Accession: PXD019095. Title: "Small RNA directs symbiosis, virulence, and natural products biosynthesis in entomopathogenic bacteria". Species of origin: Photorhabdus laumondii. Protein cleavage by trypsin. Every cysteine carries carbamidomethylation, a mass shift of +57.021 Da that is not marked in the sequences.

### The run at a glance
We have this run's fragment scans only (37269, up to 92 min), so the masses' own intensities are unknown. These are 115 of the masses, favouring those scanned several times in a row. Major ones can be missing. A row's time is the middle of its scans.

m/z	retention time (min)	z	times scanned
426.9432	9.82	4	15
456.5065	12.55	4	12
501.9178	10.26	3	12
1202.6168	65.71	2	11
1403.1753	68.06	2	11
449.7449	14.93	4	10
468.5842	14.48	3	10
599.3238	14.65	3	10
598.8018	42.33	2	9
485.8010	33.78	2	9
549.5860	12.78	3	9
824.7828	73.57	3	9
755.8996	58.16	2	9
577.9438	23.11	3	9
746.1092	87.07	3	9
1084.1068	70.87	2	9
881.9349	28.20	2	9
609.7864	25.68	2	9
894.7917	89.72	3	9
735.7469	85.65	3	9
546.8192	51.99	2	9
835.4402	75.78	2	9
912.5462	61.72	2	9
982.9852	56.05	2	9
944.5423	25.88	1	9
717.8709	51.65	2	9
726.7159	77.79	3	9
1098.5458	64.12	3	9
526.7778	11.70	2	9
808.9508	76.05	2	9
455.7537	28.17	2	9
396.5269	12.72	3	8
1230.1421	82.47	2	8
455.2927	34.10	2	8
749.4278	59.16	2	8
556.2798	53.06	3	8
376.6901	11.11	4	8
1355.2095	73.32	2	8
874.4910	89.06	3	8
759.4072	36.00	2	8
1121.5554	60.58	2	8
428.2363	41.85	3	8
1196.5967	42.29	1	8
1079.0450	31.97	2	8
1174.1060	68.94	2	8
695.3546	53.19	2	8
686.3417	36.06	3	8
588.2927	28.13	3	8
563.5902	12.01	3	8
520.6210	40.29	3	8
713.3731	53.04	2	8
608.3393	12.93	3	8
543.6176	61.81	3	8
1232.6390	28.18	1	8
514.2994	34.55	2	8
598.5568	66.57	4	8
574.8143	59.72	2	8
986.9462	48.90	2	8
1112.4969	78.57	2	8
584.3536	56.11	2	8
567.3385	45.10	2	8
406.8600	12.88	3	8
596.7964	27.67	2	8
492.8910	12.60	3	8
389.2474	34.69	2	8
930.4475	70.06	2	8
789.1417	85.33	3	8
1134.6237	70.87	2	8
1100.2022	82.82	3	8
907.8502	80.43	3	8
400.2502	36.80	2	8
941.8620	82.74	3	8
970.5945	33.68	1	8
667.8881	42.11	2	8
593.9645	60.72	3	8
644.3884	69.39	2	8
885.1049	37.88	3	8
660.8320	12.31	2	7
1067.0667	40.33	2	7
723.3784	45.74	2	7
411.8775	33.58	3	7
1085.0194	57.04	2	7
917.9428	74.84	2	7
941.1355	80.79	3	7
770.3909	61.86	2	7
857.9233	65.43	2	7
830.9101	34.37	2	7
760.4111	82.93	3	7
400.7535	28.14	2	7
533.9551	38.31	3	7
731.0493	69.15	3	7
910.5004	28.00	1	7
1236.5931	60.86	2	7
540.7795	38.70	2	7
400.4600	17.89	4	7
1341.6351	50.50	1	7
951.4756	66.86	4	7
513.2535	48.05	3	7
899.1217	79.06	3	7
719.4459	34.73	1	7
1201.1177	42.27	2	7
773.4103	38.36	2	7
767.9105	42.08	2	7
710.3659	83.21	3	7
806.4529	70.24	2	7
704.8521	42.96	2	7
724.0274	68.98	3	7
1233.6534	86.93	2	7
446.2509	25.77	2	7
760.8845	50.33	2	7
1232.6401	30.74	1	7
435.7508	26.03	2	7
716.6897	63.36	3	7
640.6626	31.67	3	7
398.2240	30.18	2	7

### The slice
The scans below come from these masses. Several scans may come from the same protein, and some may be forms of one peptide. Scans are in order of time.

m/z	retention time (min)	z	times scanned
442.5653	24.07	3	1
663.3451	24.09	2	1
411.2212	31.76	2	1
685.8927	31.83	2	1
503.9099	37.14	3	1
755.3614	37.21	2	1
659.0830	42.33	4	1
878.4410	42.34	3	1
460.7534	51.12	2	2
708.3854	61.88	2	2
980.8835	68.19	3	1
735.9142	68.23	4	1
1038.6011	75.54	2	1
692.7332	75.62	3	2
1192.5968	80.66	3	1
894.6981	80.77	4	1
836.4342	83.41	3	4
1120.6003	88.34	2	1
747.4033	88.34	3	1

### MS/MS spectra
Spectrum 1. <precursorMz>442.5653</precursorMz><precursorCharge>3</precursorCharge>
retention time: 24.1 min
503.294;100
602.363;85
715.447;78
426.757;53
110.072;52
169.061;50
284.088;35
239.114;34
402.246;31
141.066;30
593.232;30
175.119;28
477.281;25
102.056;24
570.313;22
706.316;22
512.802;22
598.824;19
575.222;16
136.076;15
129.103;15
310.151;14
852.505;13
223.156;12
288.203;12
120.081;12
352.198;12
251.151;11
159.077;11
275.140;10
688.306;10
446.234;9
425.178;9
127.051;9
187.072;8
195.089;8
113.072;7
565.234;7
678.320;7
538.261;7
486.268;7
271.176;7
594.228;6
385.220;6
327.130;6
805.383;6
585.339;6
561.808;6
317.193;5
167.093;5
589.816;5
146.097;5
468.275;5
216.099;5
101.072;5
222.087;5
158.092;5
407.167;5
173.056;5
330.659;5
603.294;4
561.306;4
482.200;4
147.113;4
Rank 1: EGDATHIVTNLR
Chance of being right: 99%
Matched peaks: 102.056 [a1+]; 110.072 [imm H]; 158.092 [y1-NH3+]; 159.077 [a2+]; 169.061 [b2-H2O+]; 173.056 [GD internal]; 175.119 [y1+]; 187.072 [b2+]; 216.099 [TN internal]; 223.156 [HI-CO internal]; 239.114 [TH internal]; 251.151 [HI internal]; 271.176 [y2-NH3+]; 284.088 [b3-H2O+]; 288.203 [y2+]; 310.151 [ATH internal]; 352.198 [THI internal]; 385.220 [y3-NH3+]; 402.246 [y3+]; 425.178 [DATH internal]; 426.757 [y7++]; 468.275 [y8-H2O++]; 477.281 [y8++]; 486.268 [y4-NH3+]; 503.294 [y4+]; 512.802 [y9++]; 561.306 [y10-H2O++]; 561.808 [y10-H2O++ isotope]; 570.313 [y10++]; 585.339 [y5-NH3+]; 589.816 [y11-H2O++]; 593.232 [b6-H2O+]; 594.228 [b6-H2O+ isotope]; 598.824 [y11++]; 602.363 [y5+]; 706.316 [b7-H2O+]; 715.447 [y6+]; 805.383 [b8-H2O+]; 852.505 [y7+]

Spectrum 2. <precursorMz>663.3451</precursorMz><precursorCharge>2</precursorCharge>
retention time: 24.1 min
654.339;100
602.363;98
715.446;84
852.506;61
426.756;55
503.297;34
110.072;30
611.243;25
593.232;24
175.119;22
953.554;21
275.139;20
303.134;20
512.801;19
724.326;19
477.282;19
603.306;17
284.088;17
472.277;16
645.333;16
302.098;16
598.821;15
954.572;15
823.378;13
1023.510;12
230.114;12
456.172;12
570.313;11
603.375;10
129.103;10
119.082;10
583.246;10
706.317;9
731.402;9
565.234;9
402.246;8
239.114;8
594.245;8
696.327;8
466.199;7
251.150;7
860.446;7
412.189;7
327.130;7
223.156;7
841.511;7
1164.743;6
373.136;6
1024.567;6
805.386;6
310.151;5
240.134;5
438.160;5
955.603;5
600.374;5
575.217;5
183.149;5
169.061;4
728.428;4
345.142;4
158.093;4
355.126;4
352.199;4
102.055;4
The same neutral mass as scan 1, in a different charge state and at about the same time. The peaks in common include that scan's y5+, y6+, y7+, y7++, y8++, y9++, y10++ and y11++.
Rank 1: EGDATHIVTNLR
Chance of being right: 99%
Matched peaks: 102.055 [a1+]; 110.072 [imm H]; 158.093 [y1-NH3+]; 169.061 [b2-H2O+]; 175.119 [y1+]; 223.156 [HI-CO internal]; 239.114 [TH internal]; 251.150 [HI internal]; 284.088 [b3-H2O+]; 302.098 [b3+]; 310.151 [ATH internal]; 345.142 [a4+]; 352.199 [THI internal]; 355.126 [b4-H2O+]; 373.136 [b4+]; 402.246 [y3+]; 426.756 [y7++]; 456.172 [b5-H2O+]; 477.282 [y8++]; 503.297 [y4+]; 512.801 [y9++]; 570.313 [y10++]; 583.246 [a6+]; 593.232 [b6-H2O+]; 594.245 [b6-H2O+ isotope]; 598.821 [y11++]; 602.363 [y5+]; 603.375 [y5+ isotope]; 611.243 [b6+]; 654.339 [parent-H2O++]; 696.327 [a7+]; 706.317 [b7-H2O+]; 715.446 [y6+]; 724.326 [b7+]; 805.386 [b8-H2O+]; 852.506 [y7+]; 953.554 [y8+]; 954.572 [y8+ isotope]
Apparently also in the isolation window: TQNVDHQPIIIQKPIDK/3 at m/z 663.04, with 230.114 [b2+]; 472.277 [y4+]; 600.374 [y5+]; 728.428 [y6+]; 823.378 [b7+]; 841.511 [y7+]; 1164.743 [y10+]

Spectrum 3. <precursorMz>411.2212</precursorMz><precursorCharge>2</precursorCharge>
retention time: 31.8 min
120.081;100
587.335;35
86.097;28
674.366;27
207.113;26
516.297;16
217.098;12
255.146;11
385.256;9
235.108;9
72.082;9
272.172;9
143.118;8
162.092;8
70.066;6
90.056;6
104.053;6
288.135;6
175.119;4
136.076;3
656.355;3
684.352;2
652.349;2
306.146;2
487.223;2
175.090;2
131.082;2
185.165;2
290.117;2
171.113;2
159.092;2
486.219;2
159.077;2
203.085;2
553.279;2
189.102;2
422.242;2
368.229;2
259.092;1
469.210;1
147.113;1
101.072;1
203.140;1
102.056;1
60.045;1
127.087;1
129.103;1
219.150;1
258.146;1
Rank 1: FSAMLPR
Chance of being right: 99%
Matched peaks: 60.045 [imm S]; 70.066 [imm P]; 86.097 [imm L/I]; 104.053 [imm M]; 120.081 [imm F]; 131.082 [SA-CO internal]; 159.077 [SA internal]; 175.090 [AM-CO internal]; 175.119 [y1+]; 203.085 [AM internal]; 207.113 [a2+]; 217.098 [b2-H2O+]; 235.108 [b2+]; 255.146 [y2-NH3+]; 272.172 [y2+]; 288.135 [b3-H2O+]; 290.117 [SAM internal]; 306.146 [b3+]; 368.229 [y3-NH3+]; 385.256 [y3+]; 516.297 [y4+]; 587.335 [y5+]; 656.355 [y6-H2O+]; 674.366 [y6+]

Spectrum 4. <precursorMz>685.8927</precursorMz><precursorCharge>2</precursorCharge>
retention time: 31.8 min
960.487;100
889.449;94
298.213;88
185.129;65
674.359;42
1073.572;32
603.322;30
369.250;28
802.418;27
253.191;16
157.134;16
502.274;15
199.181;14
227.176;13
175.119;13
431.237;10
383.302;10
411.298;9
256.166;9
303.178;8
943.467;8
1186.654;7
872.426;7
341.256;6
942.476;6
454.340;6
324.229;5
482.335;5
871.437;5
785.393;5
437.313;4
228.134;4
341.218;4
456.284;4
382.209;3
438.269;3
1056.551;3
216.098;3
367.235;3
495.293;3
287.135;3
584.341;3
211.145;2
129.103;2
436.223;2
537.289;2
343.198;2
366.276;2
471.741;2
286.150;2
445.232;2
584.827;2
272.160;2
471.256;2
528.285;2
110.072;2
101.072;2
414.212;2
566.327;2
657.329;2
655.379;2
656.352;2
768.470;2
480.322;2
Rank 1: LALLASQATAQQR
Chance of being right: 99%
Matched peaks: 101.072 [imm Q]; 157.134 [a2+]; 175.119 [y1+]; 185.129 [b2+]; 199.181 [LL-CO internal]; 216.098 [SQ internal]; 227.176 [LL internal]; 272.160 [LAS internal]; 286.150 [y2-NH3+]; 287.135 [ASQ internal]; 298.213 [b3+]; 303.178 [y2+]; 369.250 [ALLA internal]; 383.302 [a4+]; 411.298 [b4+]; 414.212 [y3-NH3+]; 431.237 [y3+]; 436.223 [y8-H2O++]; 445.232 [y8++]; 454.340 [a5+]; 471.741 [y9-H2O++]; 482.335 [b5+]; 502.274 [y4+]; 528.285 [y10-H2O++]; 537.289 [y10++]; 584.827 [y11-H2O++]; 603.322 [y5+]; 656.352 [y6-H2O+]; 657.329 [y6-NH3+]; 674.359 [y6+]; 768.470 [b8+]; 785.393 [y7-NH3+]; 802.418 [y7+]; 871.437 [y8-H2O+]; 872.426 [y8-NH3+]; 889.449 [y8+]; 942.476 [y9-H2O+]; 943.467 [y9-NH3+]; 960.487 [y9+]; 1056.551 [y10-NH3+]; 1073.572 [y10+]; 1186.654 [y11+]

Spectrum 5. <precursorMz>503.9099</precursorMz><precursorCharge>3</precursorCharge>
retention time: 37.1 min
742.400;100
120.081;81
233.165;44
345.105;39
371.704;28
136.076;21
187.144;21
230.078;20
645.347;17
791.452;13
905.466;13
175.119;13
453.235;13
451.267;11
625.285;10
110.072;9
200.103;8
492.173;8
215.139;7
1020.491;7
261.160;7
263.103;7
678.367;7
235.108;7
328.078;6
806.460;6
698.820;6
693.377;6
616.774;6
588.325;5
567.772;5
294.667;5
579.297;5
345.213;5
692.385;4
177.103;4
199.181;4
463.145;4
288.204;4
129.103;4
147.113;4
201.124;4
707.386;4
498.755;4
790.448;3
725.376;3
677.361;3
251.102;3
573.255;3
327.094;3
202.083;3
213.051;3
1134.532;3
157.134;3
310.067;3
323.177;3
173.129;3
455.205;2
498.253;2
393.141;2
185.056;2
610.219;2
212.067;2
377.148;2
Rank 1: LFDNDYPGHYLR
Chance of being right: 99%
Matched peaks: 110.072 [imm H]; 120.081 [imm F]; 136.076 [imm Y]; 175.119 [y1+]; 202.083 [DN-CO internal]; 230.078 [DN internal]; 233.165 [a2+]; 235.108 [FD-CO internal]; 261.160 [b2+]; 263.103 [FD internal]; 288.204 [y2+]; 294.667 [y4++]; 323.177 [y5++]; 345.105 [DND internal]; 371.704 [y6++]; 377.148 [FDN internal]; 393.141 [NDY internal]; 451.267 [y3+]; 453.235 [y7++]; 455.205 [YPGH internal]; 492.173 [FDND internal]; 567.772 [y9++]; 588.325 [y4+]; 616.774 [y10-NH3++]; 625.285 [y10++]; 645.347 [y5+]; 698.820 [y11++]; 725.376 [y6-NH3+]; 742.400 [y6+]; 905.466 [y7+]; 1020.491 [y8+]; 1134.532 [y9+]

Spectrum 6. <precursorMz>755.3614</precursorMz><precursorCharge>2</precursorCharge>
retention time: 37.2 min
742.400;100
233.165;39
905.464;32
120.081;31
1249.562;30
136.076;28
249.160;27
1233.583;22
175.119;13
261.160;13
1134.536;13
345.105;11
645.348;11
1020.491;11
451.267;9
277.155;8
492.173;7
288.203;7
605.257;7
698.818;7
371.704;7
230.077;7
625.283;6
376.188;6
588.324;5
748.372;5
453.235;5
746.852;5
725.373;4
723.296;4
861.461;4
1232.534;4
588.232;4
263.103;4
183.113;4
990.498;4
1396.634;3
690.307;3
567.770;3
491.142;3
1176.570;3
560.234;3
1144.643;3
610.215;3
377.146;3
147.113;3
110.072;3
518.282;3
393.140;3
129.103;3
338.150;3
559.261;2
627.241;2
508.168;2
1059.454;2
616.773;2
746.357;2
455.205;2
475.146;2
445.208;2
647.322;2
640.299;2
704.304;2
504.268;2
Same neutral mass as scan 5, at another charge and at about the same time. Shared peaks include scan 5's y6++, y7+, y7++, y8+, y9+, y9++, y10++ and y11++.
Rank 1: LFDNDYPGHYLR
Chance of being right: 99%
Matched peaks: 110.072 [imm H]; 120.081 [imm F]; 136.076 [imm Y]; 175.119 [y1+]; 230.077 [DN internal]; 233.165 [a2+]; 261.160 [b2+]; 263.103 [FD internal]; 288.203 [y2+]; 345.105 [DND internal]; 371.704 [y6++]; 376.188 [b3+]; 377.146 [FDN internal]; 393.140 [NDY internal]; 451.267 [y3+]; 453.235 [y7++]; 455.205 [YPGH internal]; 492.173 [FDND internal]; 508.168 [DNDY internal]; 559.261 [y9-NH3++]; 567.770 [y9++]; 588.232 [b5-NH3+]; 588.324 [y4+]; 605.257 [b5+]; 616.773 [y10-NH3++]; 625.283 [y10++]; 645.348 [y5+]; 690.307 [y11-NH3++]; 698.818 [y11++]; 725.373 [y6-NH3+]; 742.400 [y6+]; 746.357 [parent-H2O++]; 746.852 [parent-NH3++]; 905.464 [y7+]; 1020.491 [y8+]; 1059.454 [b9+]; 1134.536 [y9+]; 1232.534 [y10-NH3+]; 1249.562 [y10+]; 1396.634 [y11+]
Apparently also in the isolation window: YLGGEELTEEEIK/2 at m/z 755.37, with 147.113 [y1+]; 277.155 [b2+]; 518.282 [y4+]; 647.322 [y5+]; 748.372 [y6+]; 861.461 [y7+]; 990.498 [y8+]; 1176.570 [y10+]; 1233.583 [y11+]

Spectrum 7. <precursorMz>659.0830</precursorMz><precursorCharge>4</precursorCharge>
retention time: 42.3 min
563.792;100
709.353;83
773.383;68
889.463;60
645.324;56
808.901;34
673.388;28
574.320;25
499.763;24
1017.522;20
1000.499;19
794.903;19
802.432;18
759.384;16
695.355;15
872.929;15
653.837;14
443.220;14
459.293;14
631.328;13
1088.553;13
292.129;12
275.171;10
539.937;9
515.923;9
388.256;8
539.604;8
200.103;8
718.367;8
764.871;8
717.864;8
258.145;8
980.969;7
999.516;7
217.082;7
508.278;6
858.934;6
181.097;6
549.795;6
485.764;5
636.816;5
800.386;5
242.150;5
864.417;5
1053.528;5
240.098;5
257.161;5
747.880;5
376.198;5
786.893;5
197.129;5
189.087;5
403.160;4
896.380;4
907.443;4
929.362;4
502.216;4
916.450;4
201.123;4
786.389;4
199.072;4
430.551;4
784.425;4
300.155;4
Rank 1: RREEWQIQYQQAQSEVDALQK
Chance of being right: 99%
Matched peaks: 189.087 [SE-CO internal]; 199.072 [SE-H2O internal]; 200.103 [QA internal]; 217.082 [SE internal]; 242.150 [QI internal]; 257.161 [y2-H2O+]; 258.145 [y2-NH3+]; 275.171 [y2+]; 292.129 [QY internal]; 300.155 [DAL internal]; 376.198 [b8+++]; 388.256 [y3+]; 430.551 [b9+++]; 443.220 [b6++]; 459.293 [y4+]; 499.763 [b7++]; 515.923 [b11+++]; 539.604 [b12+++]; 539.937 [b12+++ isotope]; 563.792 [b8++]; 574.320 [y5+]; 636.816 [b9-NH3++]; 645.324 [b9++]; 673.388 [y6+]; 709.353 [b10++]; 764.871 [b11-NH3++]; 773.383 [b11++]; 784.425 [y7-H2O+]; 800.386 [b12-NH3++]; 802.432 [y7+]; 808.901 [b12++]; 864.417 [b13-NH3++]; 872.929 [b13++]; 889.463 [y8+]; 907.443 [b14-H2O++]; 916.450 [b14++]; 980.969 [b15++]; 999.516 [y9-H2O+]; 1000.499 [y9-NH3+]; 1017.522 [y9+]; 1088.553 [y10+]

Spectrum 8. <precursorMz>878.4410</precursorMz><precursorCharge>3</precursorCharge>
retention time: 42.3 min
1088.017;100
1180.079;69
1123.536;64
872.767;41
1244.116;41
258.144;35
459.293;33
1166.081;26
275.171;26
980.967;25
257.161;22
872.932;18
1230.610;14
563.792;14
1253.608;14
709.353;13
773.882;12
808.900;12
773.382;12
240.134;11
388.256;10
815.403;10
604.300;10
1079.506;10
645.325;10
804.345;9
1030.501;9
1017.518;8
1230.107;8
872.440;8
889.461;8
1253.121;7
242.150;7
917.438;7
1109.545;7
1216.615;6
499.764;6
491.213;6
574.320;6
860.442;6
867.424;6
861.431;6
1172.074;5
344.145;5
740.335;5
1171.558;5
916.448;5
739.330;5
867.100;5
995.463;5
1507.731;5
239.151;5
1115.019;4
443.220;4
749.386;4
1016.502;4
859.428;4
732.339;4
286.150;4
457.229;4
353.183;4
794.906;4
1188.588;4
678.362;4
The same neutral mass as scan 7, in a different charge state and at about the same time. Shared peaks include scan 7's b14++, b15++, y2+, y3+, y4+, y5+, y8+ and y9+.
Rank 1: RREEWQIQYQQAQSEVDALQK
Chance of being right: 99%
Matched peaks: 242.150 [QI internal]; 257.161 [y2-H2O+]; 258.144 [y2-NH3+]; 275.171 [y2+]; 286.150 [b4++]; 344.145 [EVD internal]; 388.256 [y3+]; 443.220 [b6++]; 459.293 [y4+]; 499.764 [b7++]; 563.792 [b8++]; 574.320 [y5+]; 645.325 [b9++]; 709.353 [b10++]; 773.382 [b11++]; 773.882 [b11++ isotope]; 808.900 [b12++]; 867.424 [b6-H2O+]; 872.440 [parent-H2O+++]; 872.767 [parent-NH3+++]; 872.932 [b13++]; 889.461 [y8+]; 916.448 [b14++]; 980.967 [b15++]; 1017.518 [y9+]; 1030.501 [b16++]; 1079.506 [b17-NH3++]; 1088.017 [b17++]; 1109.545 [b8-NH3+]; 1115.019 [b18-NH3++]; 1123.536 [b18++]; 1171.558 [b19-NH3++]; 1172.074 [b19-NH3++ isotope]; 1180.079 [b19++]; 1216.615 [y11+]; 1230.107 [y20-H2O++]; 1230.610 [y20-H2O++ isotope]; 1244.116 [b20++]; 1507.731 [y13+]

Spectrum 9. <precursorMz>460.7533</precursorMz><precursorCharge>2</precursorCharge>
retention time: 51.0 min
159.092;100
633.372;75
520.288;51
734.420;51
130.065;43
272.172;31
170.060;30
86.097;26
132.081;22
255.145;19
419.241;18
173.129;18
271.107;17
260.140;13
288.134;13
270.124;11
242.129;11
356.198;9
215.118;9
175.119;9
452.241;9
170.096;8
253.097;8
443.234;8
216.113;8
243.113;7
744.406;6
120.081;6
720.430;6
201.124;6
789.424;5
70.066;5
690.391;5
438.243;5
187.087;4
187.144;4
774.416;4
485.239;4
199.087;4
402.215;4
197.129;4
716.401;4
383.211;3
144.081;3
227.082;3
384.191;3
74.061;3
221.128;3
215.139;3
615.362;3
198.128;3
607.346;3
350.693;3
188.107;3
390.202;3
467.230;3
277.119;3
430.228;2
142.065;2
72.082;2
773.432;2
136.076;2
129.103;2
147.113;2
Rank 1: WTLTFPR
Chance of being right: 99%
Matched peaks: 70.066 [imm P]; 74.061 [imm T]; 86.097 [imm L/I]; 120.081 [imm F]; 159.092 [imm W]; 175.119 [y1+]; 187.144 [TL-CO internal]; 197.129 [TL-H2O internal]; 215.139 [TL internal]; 255.145 [y2-NH3+]; 260.140 [a2+]; 270.124 [b2-H2O+]; 272.172 [y2+]; 288.134 [b2+]; 383.211 [b3-H2O+]; 402.215 [y3-NH3+]; 419.241 [y3+]; 452.241 [parent-NH3++]; 520.288 [y4+]; 615.362 [y5-H2O+]; 633.372 [y5+]; 734.420 [y6+]

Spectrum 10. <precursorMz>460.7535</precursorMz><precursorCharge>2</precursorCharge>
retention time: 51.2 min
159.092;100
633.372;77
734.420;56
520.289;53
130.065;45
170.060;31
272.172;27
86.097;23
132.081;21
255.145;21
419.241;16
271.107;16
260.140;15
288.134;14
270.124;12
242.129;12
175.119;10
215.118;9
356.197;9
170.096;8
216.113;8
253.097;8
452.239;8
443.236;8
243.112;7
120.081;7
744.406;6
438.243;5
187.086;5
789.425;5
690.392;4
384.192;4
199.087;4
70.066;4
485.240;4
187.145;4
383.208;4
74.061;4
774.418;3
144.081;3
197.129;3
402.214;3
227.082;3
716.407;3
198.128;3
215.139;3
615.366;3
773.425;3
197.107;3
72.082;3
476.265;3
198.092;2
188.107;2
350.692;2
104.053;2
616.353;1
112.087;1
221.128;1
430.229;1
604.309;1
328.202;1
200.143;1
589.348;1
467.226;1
The same precursor as scan 9 and at about the same time. Shared peaks include scan 9's b2+, y1+, y2+, y3+, y4+, y5+ and y6+.
Rank 1: WTLTFPR
Chance of being right: 99%
Matched peaks: 70.066 [imm P]; 74.061 [imm T]; 86.097 [imm L/I]; 112.087 [imm R-NH3]; 120.081 [imm F]; 159.092 [imm W]; 175.119 [y1+]; 187.145 [TL-CO internal]; 197.129 [TL-H2O internal]; 215.139 [TL internal]; 255.145 [y2-NH3+]; 260.140 [a2+]; 270.124 [b2-H2O+]; 272.172 [y2+]; 288.134 [b2+]; 383.208 [b3-H2O+]; 402.214 [y3-NH3+]; 419.241 [y3+]; 452.239 [parent-NH3++]; 520.289 [y4+]; 615.366 [y5-H2O+]; 633.372 [y5+]; 716.407 [y6-H2O+]; 734.420 [y6+]

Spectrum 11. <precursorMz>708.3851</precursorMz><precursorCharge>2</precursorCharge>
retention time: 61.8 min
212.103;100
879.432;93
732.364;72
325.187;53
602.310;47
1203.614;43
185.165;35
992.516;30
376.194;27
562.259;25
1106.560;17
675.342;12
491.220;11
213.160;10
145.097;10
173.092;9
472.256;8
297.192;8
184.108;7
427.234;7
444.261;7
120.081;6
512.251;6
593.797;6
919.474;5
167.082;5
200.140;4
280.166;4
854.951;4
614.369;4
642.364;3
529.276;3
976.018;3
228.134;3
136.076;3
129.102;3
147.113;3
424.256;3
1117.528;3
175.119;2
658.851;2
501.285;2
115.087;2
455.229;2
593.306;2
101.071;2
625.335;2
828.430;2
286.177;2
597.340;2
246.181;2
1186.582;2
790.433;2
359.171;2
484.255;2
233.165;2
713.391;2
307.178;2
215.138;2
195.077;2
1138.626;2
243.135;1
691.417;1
Rank 1: VIPNIFGLADGGSR
Chance of being right: 99%
Matched peaks: 120.081 [imm F]; 175.119 [y1+]; 184.108 [PN-CO internal]; 185.165 [a2+]; 200.140 [NI-CO internal]; 212.103 [PN internal]; 213.160 [b2+]; 228.134 [NI internal]; 325.187 [IPN internal]; 359.171 [y4-NH3+]; 376.194 [y4+]; 424.256 [b4+]; 472.256 [PNIF internal]; 491.220 [y5+]; 529.276 [PNIFG internal]; 562.259 [y6+]; 593.306 [y12-H2O++]; 593.797 [y12-NH3++]; 602.310 [y12++]; 642.364 [PNIFGL internal]; 658.851 [y13++]; 675.342 [y7+]; 732.364 [y8+]; 879.432 [y9+]; 992.516 [y10+]; 1106.560 [y11+]; 1186.582 [y12-NH3+]; 1203.614 [y12+]

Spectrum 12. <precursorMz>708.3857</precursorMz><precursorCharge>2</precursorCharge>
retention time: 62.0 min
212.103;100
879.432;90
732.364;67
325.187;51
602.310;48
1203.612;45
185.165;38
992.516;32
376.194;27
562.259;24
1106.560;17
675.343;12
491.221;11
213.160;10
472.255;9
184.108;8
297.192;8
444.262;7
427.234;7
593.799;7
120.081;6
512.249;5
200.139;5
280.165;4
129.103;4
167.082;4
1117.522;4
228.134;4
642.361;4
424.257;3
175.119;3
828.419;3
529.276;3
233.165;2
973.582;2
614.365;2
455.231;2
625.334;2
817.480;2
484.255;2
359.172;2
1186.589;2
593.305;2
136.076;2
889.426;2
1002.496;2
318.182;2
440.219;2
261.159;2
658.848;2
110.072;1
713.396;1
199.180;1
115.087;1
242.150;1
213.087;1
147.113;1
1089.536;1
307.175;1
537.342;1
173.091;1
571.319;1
The same precursor as scan 11 and at about the same time. The peaks in common include that scan's y7+, y8+, y9+, y10+, y11+, y12+, y12++ and y13++.
Rank 1: VIPNIFGLADGGSR
Chance of being right: 99%
Matched peaks: 120.081 [imm F]; 175.119 [y1+]; 184.108 [PN-CO internal]; 185.165 [a2+]; 200.139 [NI-CO internal]; 212.103 [PN internal]; 213.160 [b2+]; 228.134 [NI internal]; 233.165 [IF-CO internal]; 242.150 [GLA internal]; 261.159 [IF internal]; 318.182 [IFG internal]; 325.187 [IPN internal]; 359.172 [y4-NH3+]; 376.194 [y4+]; 424.257 [b4+]; 440.219 [y9++]; 472.255 [PNIF internal]; 491.221 [y5+]; 529.276 [PNIFG internal]; 537.342 [b5+]; 562.259 [y6+]; 593.305 [y12-H2O++]; 593.799 [y12-NH3++]; 602.310 [y12++]; 642.361 [PNIFGL internal]; 658.848 [y13++]; 675.343 [y7+]; 732.364 [y8+]; 879.432 [y9+]; 992.516 [y10+]; 1089.536 [y11-NH3+]; 1106.560 [y11+]; 1186.589 [y12-NH3+]; 1203.612 [y12+]

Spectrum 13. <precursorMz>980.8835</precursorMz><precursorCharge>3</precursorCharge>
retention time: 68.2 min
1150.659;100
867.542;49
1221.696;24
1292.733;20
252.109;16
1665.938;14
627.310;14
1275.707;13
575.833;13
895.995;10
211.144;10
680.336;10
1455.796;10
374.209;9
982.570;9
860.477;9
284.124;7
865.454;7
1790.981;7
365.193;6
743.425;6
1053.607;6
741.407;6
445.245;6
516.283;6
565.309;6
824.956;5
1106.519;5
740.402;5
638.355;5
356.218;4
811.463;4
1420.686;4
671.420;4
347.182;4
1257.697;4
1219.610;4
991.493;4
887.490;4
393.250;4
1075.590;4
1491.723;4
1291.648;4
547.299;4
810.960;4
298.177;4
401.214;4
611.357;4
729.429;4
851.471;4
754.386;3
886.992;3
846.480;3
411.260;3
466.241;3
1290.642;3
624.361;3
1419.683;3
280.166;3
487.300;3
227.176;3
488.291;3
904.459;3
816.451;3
Rank 1: HNLTVDGKPLSLPLYAAPADPVALLAQR
Chance of being right: 99%
Matched peaks: 211.144 [PL internal]; 252.109 [b2+]; 280.166 [PLS-H2O internal]; 284.124 [PAD internal]; 298.177 [PLS internal]; 347.182 [b3-H2O+]; 365.193 [b3+]; 374.209 [PLY internal]; 411.260 [PLSL internal]; 445.245 [PLYA internal]; 466.241 [b4+]; 487.300 [y4+]; 516.283 [PLYAA internal]; 547.299 [b5-H2O+]; 565.309 [b5+]; 575.833 [y11++]; 611.357 [y12++]; 638.355 [b12++]; 671.420 [y6+]; 680.336 [b6+]; 743.425 [b14++]; 816.451 [b15-NH3++]; 824.956 [b15++]; 851.471 [b16-H2O++]; 860.477 [b16++]; 865.454 [b8+]; 867.542 [y8+]; 886.992 [b17-H2O++]; 887.490 [b17-H2O++ isotope]; 895.995 [b17++]; 982.570 [y9+]; 1053.607 [y10+]; 1075.590 [b10+]; 1150.659 [y11+]; 1221.696 [y12+]; 1257.697 [b12-H2O+]; 1275.707 [b12+]; 1292.733 [y13+]; 1455.796 [y14+]; 1665.938 [y16+]; 1790.981 [b17+]
Apparently also in the isolation window: IIELAEALDSYIPEPER/2 at m/z 979.51, with 227.176 [b2+]; 356.218 [b3+]; 401.214 [y3+]; 627.310 [y5+]; 740.402 [y6+]

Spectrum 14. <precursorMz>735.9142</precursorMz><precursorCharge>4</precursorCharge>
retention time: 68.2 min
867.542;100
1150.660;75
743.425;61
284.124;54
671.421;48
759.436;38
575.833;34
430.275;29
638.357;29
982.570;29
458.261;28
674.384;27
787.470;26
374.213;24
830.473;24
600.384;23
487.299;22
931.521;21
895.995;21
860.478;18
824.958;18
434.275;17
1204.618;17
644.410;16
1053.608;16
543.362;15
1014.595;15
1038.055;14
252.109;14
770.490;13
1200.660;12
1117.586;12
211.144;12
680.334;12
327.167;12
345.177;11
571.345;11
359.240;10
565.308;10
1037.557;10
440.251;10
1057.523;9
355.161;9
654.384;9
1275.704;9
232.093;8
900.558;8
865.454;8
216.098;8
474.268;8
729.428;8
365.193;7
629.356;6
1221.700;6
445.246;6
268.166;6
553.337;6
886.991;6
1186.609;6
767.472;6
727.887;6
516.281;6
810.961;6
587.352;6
The same neutral mass as scan 13, in a different charge state and at about the same time. The peaks in common include that scan's y4+, y6+, y8+, y9+, y10+, y11+, y11++ and y12+.
Rank 1: HNLTVDGKPLSLPLYAAPADPVALLAQR
Chance of being right: 99%
Matched peaks: 211.144 [PL internal]; 252.109 [b2+]; 268.166 [PVA internal]; 284.124 [PAD internal]; 355.161 [APAD internal]; 365.193 [b3+]; 374.213 [y3+]; 434.275 [y8++]; 445.246 [PLYA internal]; 458.261 [b13+++]; 487.299 [y4+]; 516.281 [PLYAA internal]; 565.308 [b5+]; 575.833 [y11++]; 600.384 [y5+]; 629.356 [b12-H2O++]; 638.357 [b12++]; 671.421 [y6+]; 680.334 [b6+]; 743.425 [b14++]; 770.490 [y7+]; 824.958 [b15++]; 860.478 [b16++]; 865.454 [b8+]; 867.542 [y8+]; 886.991 [b17-H2O++]; 895.995 [b17++]; 982.570 [y9+]; 1037.557 [b20++]; 1038.055 [b20++ isotope]; 1053.608 [y10+]; 1150.660 [y11+]; 1221.700 [y12+]; 1275.704 [b12+]
Apparently also in the isolation window: GNTGENLLSLLEGR/2 at m/z 736.89, with 474.268 [y4+]; 587.352 [y5+]; 674.384 [y6+]; 787.470 [y7+]; 900.558 [y8+]; 1014.595 [y9+]; 1200.660 [y11+]

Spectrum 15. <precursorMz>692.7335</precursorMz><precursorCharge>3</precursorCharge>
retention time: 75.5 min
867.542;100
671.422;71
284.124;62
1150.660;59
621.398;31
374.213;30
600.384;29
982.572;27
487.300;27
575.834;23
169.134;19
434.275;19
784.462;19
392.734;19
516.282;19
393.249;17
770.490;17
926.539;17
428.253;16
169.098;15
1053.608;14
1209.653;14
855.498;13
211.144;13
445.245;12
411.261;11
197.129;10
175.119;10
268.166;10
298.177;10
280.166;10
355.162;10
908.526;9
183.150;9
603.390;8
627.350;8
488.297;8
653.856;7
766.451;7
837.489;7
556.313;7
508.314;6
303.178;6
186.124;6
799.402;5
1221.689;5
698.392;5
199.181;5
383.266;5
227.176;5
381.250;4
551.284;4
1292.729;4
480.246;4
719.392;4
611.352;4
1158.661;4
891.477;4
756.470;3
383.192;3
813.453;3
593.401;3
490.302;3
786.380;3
Compared with scan 14, the neutral mass is about 864.45 Da lighter. Recurring here: that scan's y7+, y8+, y8++, y9+, y10+, y11+, y11++ and y12+. Shifted by that mass: that scan's b12+ to 411.261 (b4+ here).
Rank 1: PLSLPLYAAPADPVALLAQR
Chance of being right: 99%
Matched peaks: 169.098 [AP internal]; 169.134 [PV-CO internal]; 175.119 [y1+]; 183.150 [a2+]; 197.129 [PV internal]; 199.181 [LL-CO internal]; 211.144 [b2+]; 227.176 [LL internal]; 268.166 [PVA internal]; 280.166 [b3-H2O+]; 284.124 [PAD internal]; 298.177 [b3+]; 303.178 [y2+]; 355.162 [APAD internal]; 374.213 [y3+]; 381.250 [PVAL internal]; 383.192 [ADPV internal]; 383.266 [a4+]; 393.249 [b4-H2O+]; 411.261 [b4+]; 434.275 [y8++]; 445.245 [PLYA internal]; 480.246 [PADPV internal]; 487.300 [y4+]; 488.297 [y4+ isotope]; 490.302 [b5-H2O+]; 508.314 [b5+]; 516.282 [PLYAA internal]; 551.284 [PADPVA internal]; 575.834 [y11++]; 593.401 [a6+]; 600.384 [y5+]; 603.390 [b6-H2O+]; 611.352 [y12++]; 621.398 [b6+]; 671.422 [y6+]; 719.392 [y14-H2O++]; 756.470 [a7+]; 766.451 [b7-H2O+]; 770.490 [y7+]; 784.462 [b7+]; 837.489 [b8-H2O+]; 855.498 [b8+]; 867.542 [y8+]; 908.526 [b9-H2O+]; 926.539 [b9+]; 982.572 [y9+]; 1053.608 [y10+]; 1150.660 [y11+]; 1209.653 [b12+]; 1221.689 [y12+]; 1292.729 [y13+]

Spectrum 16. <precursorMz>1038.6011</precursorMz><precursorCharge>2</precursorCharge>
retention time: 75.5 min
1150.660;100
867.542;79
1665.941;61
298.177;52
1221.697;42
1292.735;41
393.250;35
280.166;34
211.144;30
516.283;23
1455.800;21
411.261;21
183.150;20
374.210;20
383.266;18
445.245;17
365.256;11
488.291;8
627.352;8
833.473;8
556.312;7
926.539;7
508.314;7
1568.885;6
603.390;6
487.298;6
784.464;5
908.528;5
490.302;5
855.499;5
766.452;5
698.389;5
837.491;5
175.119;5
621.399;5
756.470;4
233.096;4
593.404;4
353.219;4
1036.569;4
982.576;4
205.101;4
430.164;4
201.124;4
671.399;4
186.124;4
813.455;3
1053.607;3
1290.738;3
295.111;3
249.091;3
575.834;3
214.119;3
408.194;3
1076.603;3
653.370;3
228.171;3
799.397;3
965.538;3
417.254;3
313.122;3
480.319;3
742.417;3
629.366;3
The same neutral mass as scan 15, at another charge and at about the same time. The peaks in common include scan 15's y4+, y8+, y9+, y10+, y11+, y11++, y12+ and y13+.
Rank 1: PLSLPLYAAPADPVALLAQR
Chance of being right: 99%
Matched peaks: 175.119 [y1+]; 183.150 [a2+]; 201.124 [LS internal]; 211.144 [b2+]; 280.166 [b3-H2O+]; 298.177 [b3+]; 374.210 [PLY internal]; 383.266 [a4+]; 393.250 [b4-H2O+]; 411.261 [b4+]; 445.245 [PLYA internal]; 480.319 [a5+]; 487.298 [y4+]; 490.302 [b5-H2O+]; 508.314 [b5+]; 516.283 [PLYAA internal]; 575.834 [y11++]; 593.404 [a6+]; 603.390 [b6-H2O+]; 621.399 [b6+]; 756.470 [a7+]; 766.452 [b7-H2O+]; 784.464 [b7+]; 833.473 [y16++]; 837.491 [b8-H2O+]; 855.499 [b8+]; 867.542 [y8+]; 908.528 [b9-H2O+]; 926.539 [b9+]; 965.538 [y9-NH3+]; 982.576 [y9+]; 1053.607 [y10+]; 1150.660 [y11+]; 1221.697 [y12+]; 1292.735 [y13+]; 1455.800 [y14+]; 1568.885 [y15+]; 1665.941 [y16+]

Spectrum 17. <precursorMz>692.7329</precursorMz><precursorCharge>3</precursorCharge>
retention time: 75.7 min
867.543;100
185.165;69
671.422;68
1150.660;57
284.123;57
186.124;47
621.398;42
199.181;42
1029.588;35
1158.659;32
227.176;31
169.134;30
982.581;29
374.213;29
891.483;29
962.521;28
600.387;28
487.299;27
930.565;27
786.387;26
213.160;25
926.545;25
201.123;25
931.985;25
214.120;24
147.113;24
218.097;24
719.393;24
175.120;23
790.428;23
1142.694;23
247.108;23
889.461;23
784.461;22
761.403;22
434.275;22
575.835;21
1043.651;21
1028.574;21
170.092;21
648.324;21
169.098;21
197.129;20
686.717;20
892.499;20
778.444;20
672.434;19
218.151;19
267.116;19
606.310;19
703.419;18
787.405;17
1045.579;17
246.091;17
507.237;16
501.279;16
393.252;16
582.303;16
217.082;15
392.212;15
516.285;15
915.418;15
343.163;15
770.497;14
The same precursor as scan 15 and at about the same time. The peaks in common include scan 15's y5+, y6+, y7+, y8+, y8++, y9+, y11+ and y11++.
Rank 1: PLSLPLYAAPADPVALLAQR
Chance of being right: 99%
Matched peaks: 175.120 [y1+]; 284.123 [PAD internal]; 374.213 [y3+]; 393.252 [b4-H2O+]; 434.275 [y8++]; 487.299 [y4+]; 516.285 [PLYAA internal]; 575.835 [y11++]; 600.387 [y5+]; 621.398 [b6+]; 671.422 [y6+]; 672.434 [y6+ isotope]; 719.393 [y14-H2O++]; 770.497 [y7+]; 784.461 [b7+]; 867.543 [y8+]; 926.545 [b9+]; 982.581 [y9+]; 1150.660 [y11+]

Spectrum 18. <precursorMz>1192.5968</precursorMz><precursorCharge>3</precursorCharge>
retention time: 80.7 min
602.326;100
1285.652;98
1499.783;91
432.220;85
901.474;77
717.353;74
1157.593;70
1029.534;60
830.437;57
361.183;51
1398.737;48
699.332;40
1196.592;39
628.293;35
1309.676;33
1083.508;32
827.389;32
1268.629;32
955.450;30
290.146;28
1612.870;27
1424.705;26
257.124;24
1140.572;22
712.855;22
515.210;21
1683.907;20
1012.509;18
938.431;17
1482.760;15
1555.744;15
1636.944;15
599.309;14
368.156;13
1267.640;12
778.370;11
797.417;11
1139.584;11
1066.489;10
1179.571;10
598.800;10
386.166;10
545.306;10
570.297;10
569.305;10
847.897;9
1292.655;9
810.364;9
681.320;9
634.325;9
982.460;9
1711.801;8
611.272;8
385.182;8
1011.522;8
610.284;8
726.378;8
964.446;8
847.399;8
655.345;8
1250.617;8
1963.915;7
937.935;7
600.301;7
Rank 1: AGQEELAQQQLLDMSSYAITLQQQALDGLAADR
Chance of being right: 99%
Matched peaks: 257.124 [b3+]; 290.146 [y2+]; 361.183 [y3+]; 368.156 [b4-H2O+]; 385.182 [QQQ internal]; 386.166 [b4+]; 432.220 [y4+]; 515.210 [b5+]; 545.306 [y5+]; 570.297 [y11-H2O++]; 600.301 [a6+]; 602.326 [y6+]; 610.284 [b6-H2O+]; 611.272 [b6-NH3+]; 628.293 [b6+]; 634.325 [y12-H2O++]; 681.320 [b7-H2O+]; 699.332 [b7+]; 717.353 [y7+]; 810.364 [b8-NH3+]; 827.389 [b8+]; 830.437 [y8+]; 901.474 [y9+]; 938.431 [b9-NH3+]; 955.450 [b9+]; 1011.522 [y10-H2O+]; 1012.509 [y10-NH3+]; 1029.534 [y10+]; 1066.489 [b10-NH3+]; 1083.508 [b10+]; 1139.584 [y11-H2O+]; 1140.572 [y11-NH3+]; 1157.593 [y11+]; 1179.571 [b11-NH3+]; 1196.592 [b11+]; 1267.640 [y12-H2O+]; 1268.629 [y12-NH3+]; 1285.652 [y12+]; 1292.655 [b12-NH3+]; 1309.676 [b12+]; 1398.737 [y13+]; 1424.705 [b13+]; 1482.760 [y14-NH3+]; 1499.783 [y14+]; 1555.744 [b14+]; 1612.870 [y15+]; 1683.907 [y16+]; 1711.801 [b16-H2O+]; 1963.915 [b18+]

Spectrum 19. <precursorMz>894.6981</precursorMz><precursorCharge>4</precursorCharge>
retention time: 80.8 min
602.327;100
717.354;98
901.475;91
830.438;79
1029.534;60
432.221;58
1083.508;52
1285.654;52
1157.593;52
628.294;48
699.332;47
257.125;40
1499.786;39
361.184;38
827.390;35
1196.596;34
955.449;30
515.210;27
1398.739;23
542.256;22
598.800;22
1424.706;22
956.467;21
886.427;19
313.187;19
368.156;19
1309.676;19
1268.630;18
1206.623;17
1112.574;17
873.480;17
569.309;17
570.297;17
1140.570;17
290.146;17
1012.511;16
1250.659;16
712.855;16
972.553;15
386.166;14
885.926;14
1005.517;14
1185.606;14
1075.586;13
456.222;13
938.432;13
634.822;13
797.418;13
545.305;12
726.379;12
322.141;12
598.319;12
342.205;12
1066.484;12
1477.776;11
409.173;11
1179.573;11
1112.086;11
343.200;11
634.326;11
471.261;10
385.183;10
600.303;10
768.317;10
The same neutral mass as scan 18, at another charge and at about the same time. The peaks in common include that scan's y7+, y8+, y9+, y10+, y11+, y12+, y13+ and y14+.
Rank 1: AGQEELAQQQLLDMSSYAITLQQQALDGLAADR
Chance of being right: 99%
Matched peaks: 257.125 [b3+]; 290.146 [y2+]; 313.187 [LAQ internal]; 322.141 [SYA internal]; 342.205 [LLD internal]; 343.200 [TLQ internal]; 361.184 [y3+]; 368.156 [b4-H2O+]; 385.183 [QQQ internal]; 386.166 [b4+]; 409.173 [SSYA internal]; 432.221 [y4+]; 456.222 [AQQQ internal]; 471.261 [TLQQ internal]; 515.210 [b5+]; 545.305 [y5+]; 570.297 [y11-H2O++]; 600.303 [a6+]; 602.327 [y6+]; 628.294 [b6+]; 634.326 [y12-H2O++]; 634.822 [y12-NH3++]; 699.332 [b7+]; 717.354 [y7+]; 827.390 [b8+]; 830.438 [y8+]; 901.475 [y9+]; 955.449 [b9+]; 956.467 [b9+ isotope]; 1012.511 [y10-NH3+]; 1029.534 [y10+]; 1066.484 [b10-NH3+]; 1083.508 [b10+]; 1140.570 [y11-NH3+]; 1157.593 [y11+]; 1179.573 [b11-NH3+]; 1196.596 [b11+]; 1268.630 [y12-NH3+]; 1285.654 [y12+]; 1309.676 [b12+]; 1398.739 [y13+]; 1424.706 [b13+]; 1499.786 [y14+]

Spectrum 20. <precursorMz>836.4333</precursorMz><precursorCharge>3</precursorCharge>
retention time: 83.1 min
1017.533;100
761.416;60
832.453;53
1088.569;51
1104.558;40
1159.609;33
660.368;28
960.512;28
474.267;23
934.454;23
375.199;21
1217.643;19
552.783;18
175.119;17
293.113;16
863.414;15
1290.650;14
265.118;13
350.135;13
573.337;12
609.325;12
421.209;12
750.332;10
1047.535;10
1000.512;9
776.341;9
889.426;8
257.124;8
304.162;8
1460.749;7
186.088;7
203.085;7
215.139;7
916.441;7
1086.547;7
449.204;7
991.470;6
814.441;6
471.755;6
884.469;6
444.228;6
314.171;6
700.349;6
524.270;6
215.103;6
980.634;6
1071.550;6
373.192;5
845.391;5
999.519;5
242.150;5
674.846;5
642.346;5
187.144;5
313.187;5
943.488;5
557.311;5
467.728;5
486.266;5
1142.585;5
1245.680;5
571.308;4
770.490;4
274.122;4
Rank 1: YEGVTEAIAIGLMAAGQATSVVAER
Chance of being right: 99%
Matched peaks: 175.119 [y1+]; 186.088 [GQ internal]; 203.085 [MA internal]; 242.150 [AIG internal]; 257.124 [AGQ internal]; 265.118 [a2+]; 274.122 [MAA internal]; 293.113 [b2+]; 304.162 [y2+]; 314.171 [EAI internal]; 350.135 [b3+]; 373.192 [GLMA internal]; 375.199 [y3+]; 421.209 [a4+]; 449.204 [b4+]; 471.755 [y9-H2O++]; 474.267 [y4+]; 571.308 [y12-H2O++]; 573.337 [y5+]; 660.368 [y6+]; 750.332 [b7+]; 761.416 [y7+]; 814.441 [y8-H2O+]; 832.453 [y8+]; 863.414 [b8+]; 916.441 [b9-H2O+]; 934.454 [b9+]; 943.488 [y9-NH3+]; 960.512 [y9+]; 999.519 [y10-H2O+]; 1000.512 [y10-NH3+]; 1017.533 [y10+]; 1047.535 [b10+]; 1071.550 [y11-NH3+]; 1086.547 [b11-H2O+]; 1088.569 [y11+]; 1104.558 [b11+]; 1142.585 [y12-NH3+]; 1159.609 [y12+]; 1217.643 [b12+]; 1290.650 [y13+]; 1460.749 [y15+]

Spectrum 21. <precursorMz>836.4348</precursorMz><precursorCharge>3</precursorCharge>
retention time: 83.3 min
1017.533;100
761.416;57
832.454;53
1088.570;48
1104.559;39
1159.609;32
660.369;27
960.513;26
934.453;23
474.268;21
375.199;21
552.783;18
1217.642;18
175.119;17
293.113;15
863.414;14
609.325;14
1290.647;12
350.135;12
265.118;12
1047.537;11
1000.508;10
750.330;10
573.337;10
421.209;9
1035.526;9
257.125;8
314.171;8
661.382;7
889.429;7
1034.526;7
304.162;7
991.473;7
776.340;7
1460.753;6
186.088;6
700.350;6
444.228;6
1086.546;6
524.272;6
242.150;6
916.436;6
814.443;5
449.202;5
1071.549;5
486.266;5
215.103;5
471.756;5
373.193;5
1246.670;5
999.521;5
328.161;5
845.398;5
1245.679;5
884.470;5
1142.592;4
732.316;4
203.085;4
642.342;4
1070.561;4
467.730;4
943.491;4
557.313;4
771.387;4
Same precursor as scan 20 and at about the same time. Shared peaks include scan 20's y7+, y8+, y9+, y10+, y11+, y12+, y13+ and y15+.
Rank 1: YEGVTEAIAIGLMAAGQATSVVAER
Chance of being right: 99%
Matched peaks: 175.119 [y1+]; 186.088 [GQ internal]; 203.085 [MA internal]; 242.150 [AIG internal]; 257.125 [AGQ internal]; 265.118 [a2+]; 293.113 [b2+]; 304.162 [y2+]; 314.171 [EAI internal]; 328.161 [AAGQ internal]; 350.135 [b3+]; 373.193 [GLMA internal]; 375.199 [y3+]; 421.209 [a4+]; 449.202 [b4+]; 471.756 [y9-H2O++]; 474.268 [y4+]; 573.337 [y5+]; 660.369 [y6+]; 661.382 [y6+ isotope]; 732.316 [b7-H2O+]; 750.330 [b7+]; 761.416 [y7+]; 814.443 [y8-H2O+]; 832.454 [y8+]; 845.398 [b8-H2O+]; 863.414 [b8+]; 916.436 [b9-H2O+]; 934.453 [b9+]; 943.491 [y9-NH3+]; 960.513 [y9+]; 999.521 [y10-H2O+]; 1000.508 [y10-NH3+]; 1017.533 [y10+]; 1047.537 [b10+]; 1070.561 [y11-H2O+]; 1071.549 [y11-NH3+]; 1086.546 [b11-H2O+]; 1088.570 [y11+]; 1104.559 [b11+]; 1142.592 [y12-NH3+]; 1159.609 [y12+]; 1217.642 [b12+]; 1290.647 [y13+]; 1460.753 [y15+]

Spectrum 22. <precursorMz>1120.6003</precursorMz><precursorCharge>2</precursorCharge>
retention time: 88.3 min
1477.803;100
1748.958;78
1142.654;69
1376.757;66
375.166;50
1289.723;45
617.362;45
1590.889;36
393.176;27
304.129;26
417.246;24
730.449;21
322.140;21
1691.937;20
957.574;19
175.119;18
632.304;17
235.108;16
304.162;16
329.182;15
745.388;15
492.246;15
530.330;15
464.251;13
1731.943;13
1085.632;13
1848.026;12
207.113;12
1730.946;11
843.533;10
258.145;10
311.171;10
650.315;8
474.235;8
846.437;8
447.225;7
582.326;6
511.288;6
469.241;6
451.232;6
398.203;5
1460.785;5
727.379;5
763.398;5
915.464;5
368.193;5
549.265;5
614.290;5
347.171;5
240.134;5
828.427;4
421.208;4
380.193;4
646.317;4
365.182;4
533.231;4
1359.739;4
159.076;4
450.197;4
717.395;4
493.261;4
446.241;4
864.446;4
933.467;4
Rank 1: AYSAVGTLTSFGQNLLSLLER
Chance of being right: 99%
Matched peaks: 159.076 [SA internal]; 175.119 [y1+]; 207.113 [a2+]; 235.108 [b2+]; 240.134 [SAV-H2O internal]; 258.145 [SAV internal]; 304.129 [b3-H2O+]; 304.162 [y2+]; 322.140 [b3+]; 329.182 [AVGT internal]; 365.182 [a4+]; 375.166 [b4-H2O+]; 393.176 [b4+]; 417.246 [y3+]; 421.208 [YSAV internal]; 464.251 [a5+]; 474.235 [b5-H2O+]; 492.246 [b5+]; 530.330 [y4+]; 549.265 [b6+]; 617.362 [y5+]; 632.304 [b7-H2O+]; 650.315 [b7+]; 730.449 [y6+]; 745.388 [b8-H2O+]; 763.398 [b8+]; 843.533 [y7+]; 864.446 [b9+]; 933.467 [b10-H2O+]; 957.574 [y8+]; 1085.632 [y9+]; 1142.654 [y10+]; 1289.723 [y11+]; 1359.739 [y12-NH3+]; 1376.757 [y12+]; 1460.785 [y13-NH3+]; 1477.803 [y13+]; 1590.889 [y14+]; 1691.937 [y15+]; 1730.946 [y16-H2O+]; 1731.943 [y16-NH3+]; 1748.958 [y16+]; 1848.026 [y17+]

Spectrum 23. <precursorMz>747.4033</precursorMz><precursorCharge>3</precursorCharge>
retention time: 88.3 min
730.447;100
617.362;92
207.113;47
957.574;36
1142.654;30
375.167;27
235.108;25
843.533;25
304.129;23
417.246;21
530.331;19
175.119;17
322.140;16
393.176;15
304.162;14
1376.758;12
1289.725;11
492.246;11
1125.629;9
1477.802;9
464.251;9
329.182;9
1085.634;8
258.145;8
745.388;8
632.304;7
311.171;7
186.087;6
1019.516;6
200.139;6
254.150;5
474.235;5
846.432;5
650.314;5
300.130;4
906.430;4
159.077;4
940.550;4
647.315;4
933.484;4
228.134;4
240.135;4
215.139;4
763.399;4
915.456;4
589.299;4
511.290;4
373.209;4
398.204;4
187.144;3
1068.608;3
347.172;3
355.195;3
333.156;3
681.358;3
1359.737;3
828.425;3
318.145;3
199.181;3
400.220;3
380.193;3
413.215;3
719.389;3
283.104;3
The same neutral mass as scan 22, at another charge and at about the same time. Shared peaks include that scan's y6+, y7+, y8+, y9+, y10+, y11+, y12+ and y13+.
Rank 1: AYSAVGTLTSFGQNLLSLLER
Chance of being right: 99%
Matched peaks: 159.077 [SA internal]; 175.119 [y1+]; 186.087 [GQ internal]; 187.144 [TL-CO internal]; 200.139 [NL-CO internal]; 207.113 [a2+]; 215.139 [TL internal]; 228.134 [NL internal]; 235.108 [b2+]; 240.135 [SAV-H2O internal]; 258.145 [SAV internal]; 300.130 [GQN internal]; 304.129 [b3-H2O+]; 304.162 [y2+]; 322.140 [b3+]; 329.182 [AVGT internal]; 333.156 [FGQ internal]; 373.209 [GTLT internal]; 375.167 [b4-H2O+]; 393.176 [b4+]; 400.220 [y3-NH3+]; 413.215 [GQNL internal]; 417.246 [y3+]; 464.251 [a5+]; 474.235 [b5-H2O+]; 492.246 [b5+]; 530.331 [y4+]; 617.362 [y5+]; 632.304 [b7-H2O+]; 650.314 [b7+]; 730.447 [y6+]; 745.388 [b8-H2O+]; 763.399 [b8+]; 843.533 [y7+]; 846.432 [b9-H2O+]; 940.550 [y8-NH3+]; 957.574 [y8+]; 1068.608 [y9-NH3+]; 1085.634 [y9+]; 1125.629 [y10-NH3+]; 1142.654 [y10+]; 1289.725 [y11+]; 1359.737 [y12-NH3+]; 1376.758 [y12+]; 1477.802 [y13+]

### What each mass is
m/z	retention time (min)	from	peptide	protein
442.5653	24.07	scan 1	EGDATHIVTNLR	Insecticidal toxin complex protein TccB (A0A6L9JTC1)
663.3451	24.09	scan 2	EGDATHIVTNLR	Insecticidal toxin complex protein TccB (A0A6L9JTC1)
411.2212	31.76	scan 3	FSAMLPR	Insecticidal toxin complex protein TccB (A0A6L9JTC1)
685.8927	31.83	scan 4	LALLASQATAQQR	Insecticidal toxin complex protein TccB (A0A6L9JTC1)
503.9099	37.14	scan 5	LFDNDYPGHYLR	Insecticidal toxin complex protein TccB (A0A6L9JTC1)
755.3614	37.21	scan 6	LFDNDYPGHYLR	Insecticidal toxin complex protein TccB (A0A6L9JTC1)
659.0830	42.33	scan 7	RREEWQIQYQQAQSEVDALQK	Insecticidal toxin complex protein TccB (A0A6L9JTC1)
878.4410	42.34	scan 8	RREEWQIQYQQAQSEVDALQK	Insecticidal toxin complex protein TccB (A0A6L9JTC1)
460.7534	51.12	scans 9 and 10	WTLTFPR	Insecticidal toxin complex protein TccB (A0A6L9JTC1)
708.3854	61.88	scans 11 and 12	VIPNIFGLADGGSR	Insecticidal toxin complex protein TccB (A0A6L9JTC1)
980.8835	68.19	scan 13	HNLTVDGKPLSLPLYAAPADPVALLAQR	Insecticidal toxin complex protein TccB (A0A6L9JTC1)
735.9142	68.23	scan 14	HNLTVDGKPLSLPLYAAPADPVALLAQR	Insecticidal toxin complex protein TccB (A0A6L9JTC1)
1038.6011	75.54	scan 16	PLSLPLYAAPADPVALLAQR	Insecticidal toxin complex protein TccB (A0A6L9JTC1)
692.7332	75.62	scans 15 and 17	PLSLPLYAAPADPVALLAQR	Insecticidal toxin complex protein TccB (A0A6L9JTC1)
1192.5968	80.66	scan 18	AGQEELAQQQLLDMSSYAITLQQQALDGLAADR	Insecticidal toxin complex protein TccB (A0A6L9JTC1)
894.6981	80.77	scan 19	AGQEELAQQQLLDMSSYAITLQQQALDGLAADR	Insecticidal toxin complex protein TccB (A0A6L9JTC1)
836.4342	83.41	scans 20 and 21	YEGVTEAIAIGLMAAGQATSVVAER	Insecticidal toxin complex protein TccB (A0A6L9JTC1)
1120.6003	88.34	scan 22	AYSAVGTLTSFGQNLLSLLER	Insecticidal toxin complex protein TccB (A0A6L9JTC1)
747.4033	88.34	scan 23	AYSAVGTLTSFGQNLLSLLER	Insecticidal toxin complex protein TccB (A0A6L9JTC1)

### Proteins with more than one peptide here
- Scans 1, 2, 3, 4, 5, 6, 7, 8, 9, 10, 11, 12, 13, 14, 15, 16, 17, 18, 19, 20, 21, 22 and 23: 12 peptides of Insecticidal toxin complex protein TccB (GPY51_13265, A0A6L9JTC1). These scans cover residues 1005-1032, 1054-1081, 1085-1130, 1175-1213, 1223-1243, 1398-1409, 1458-1469 and 1507-1513 of its 1564 residues.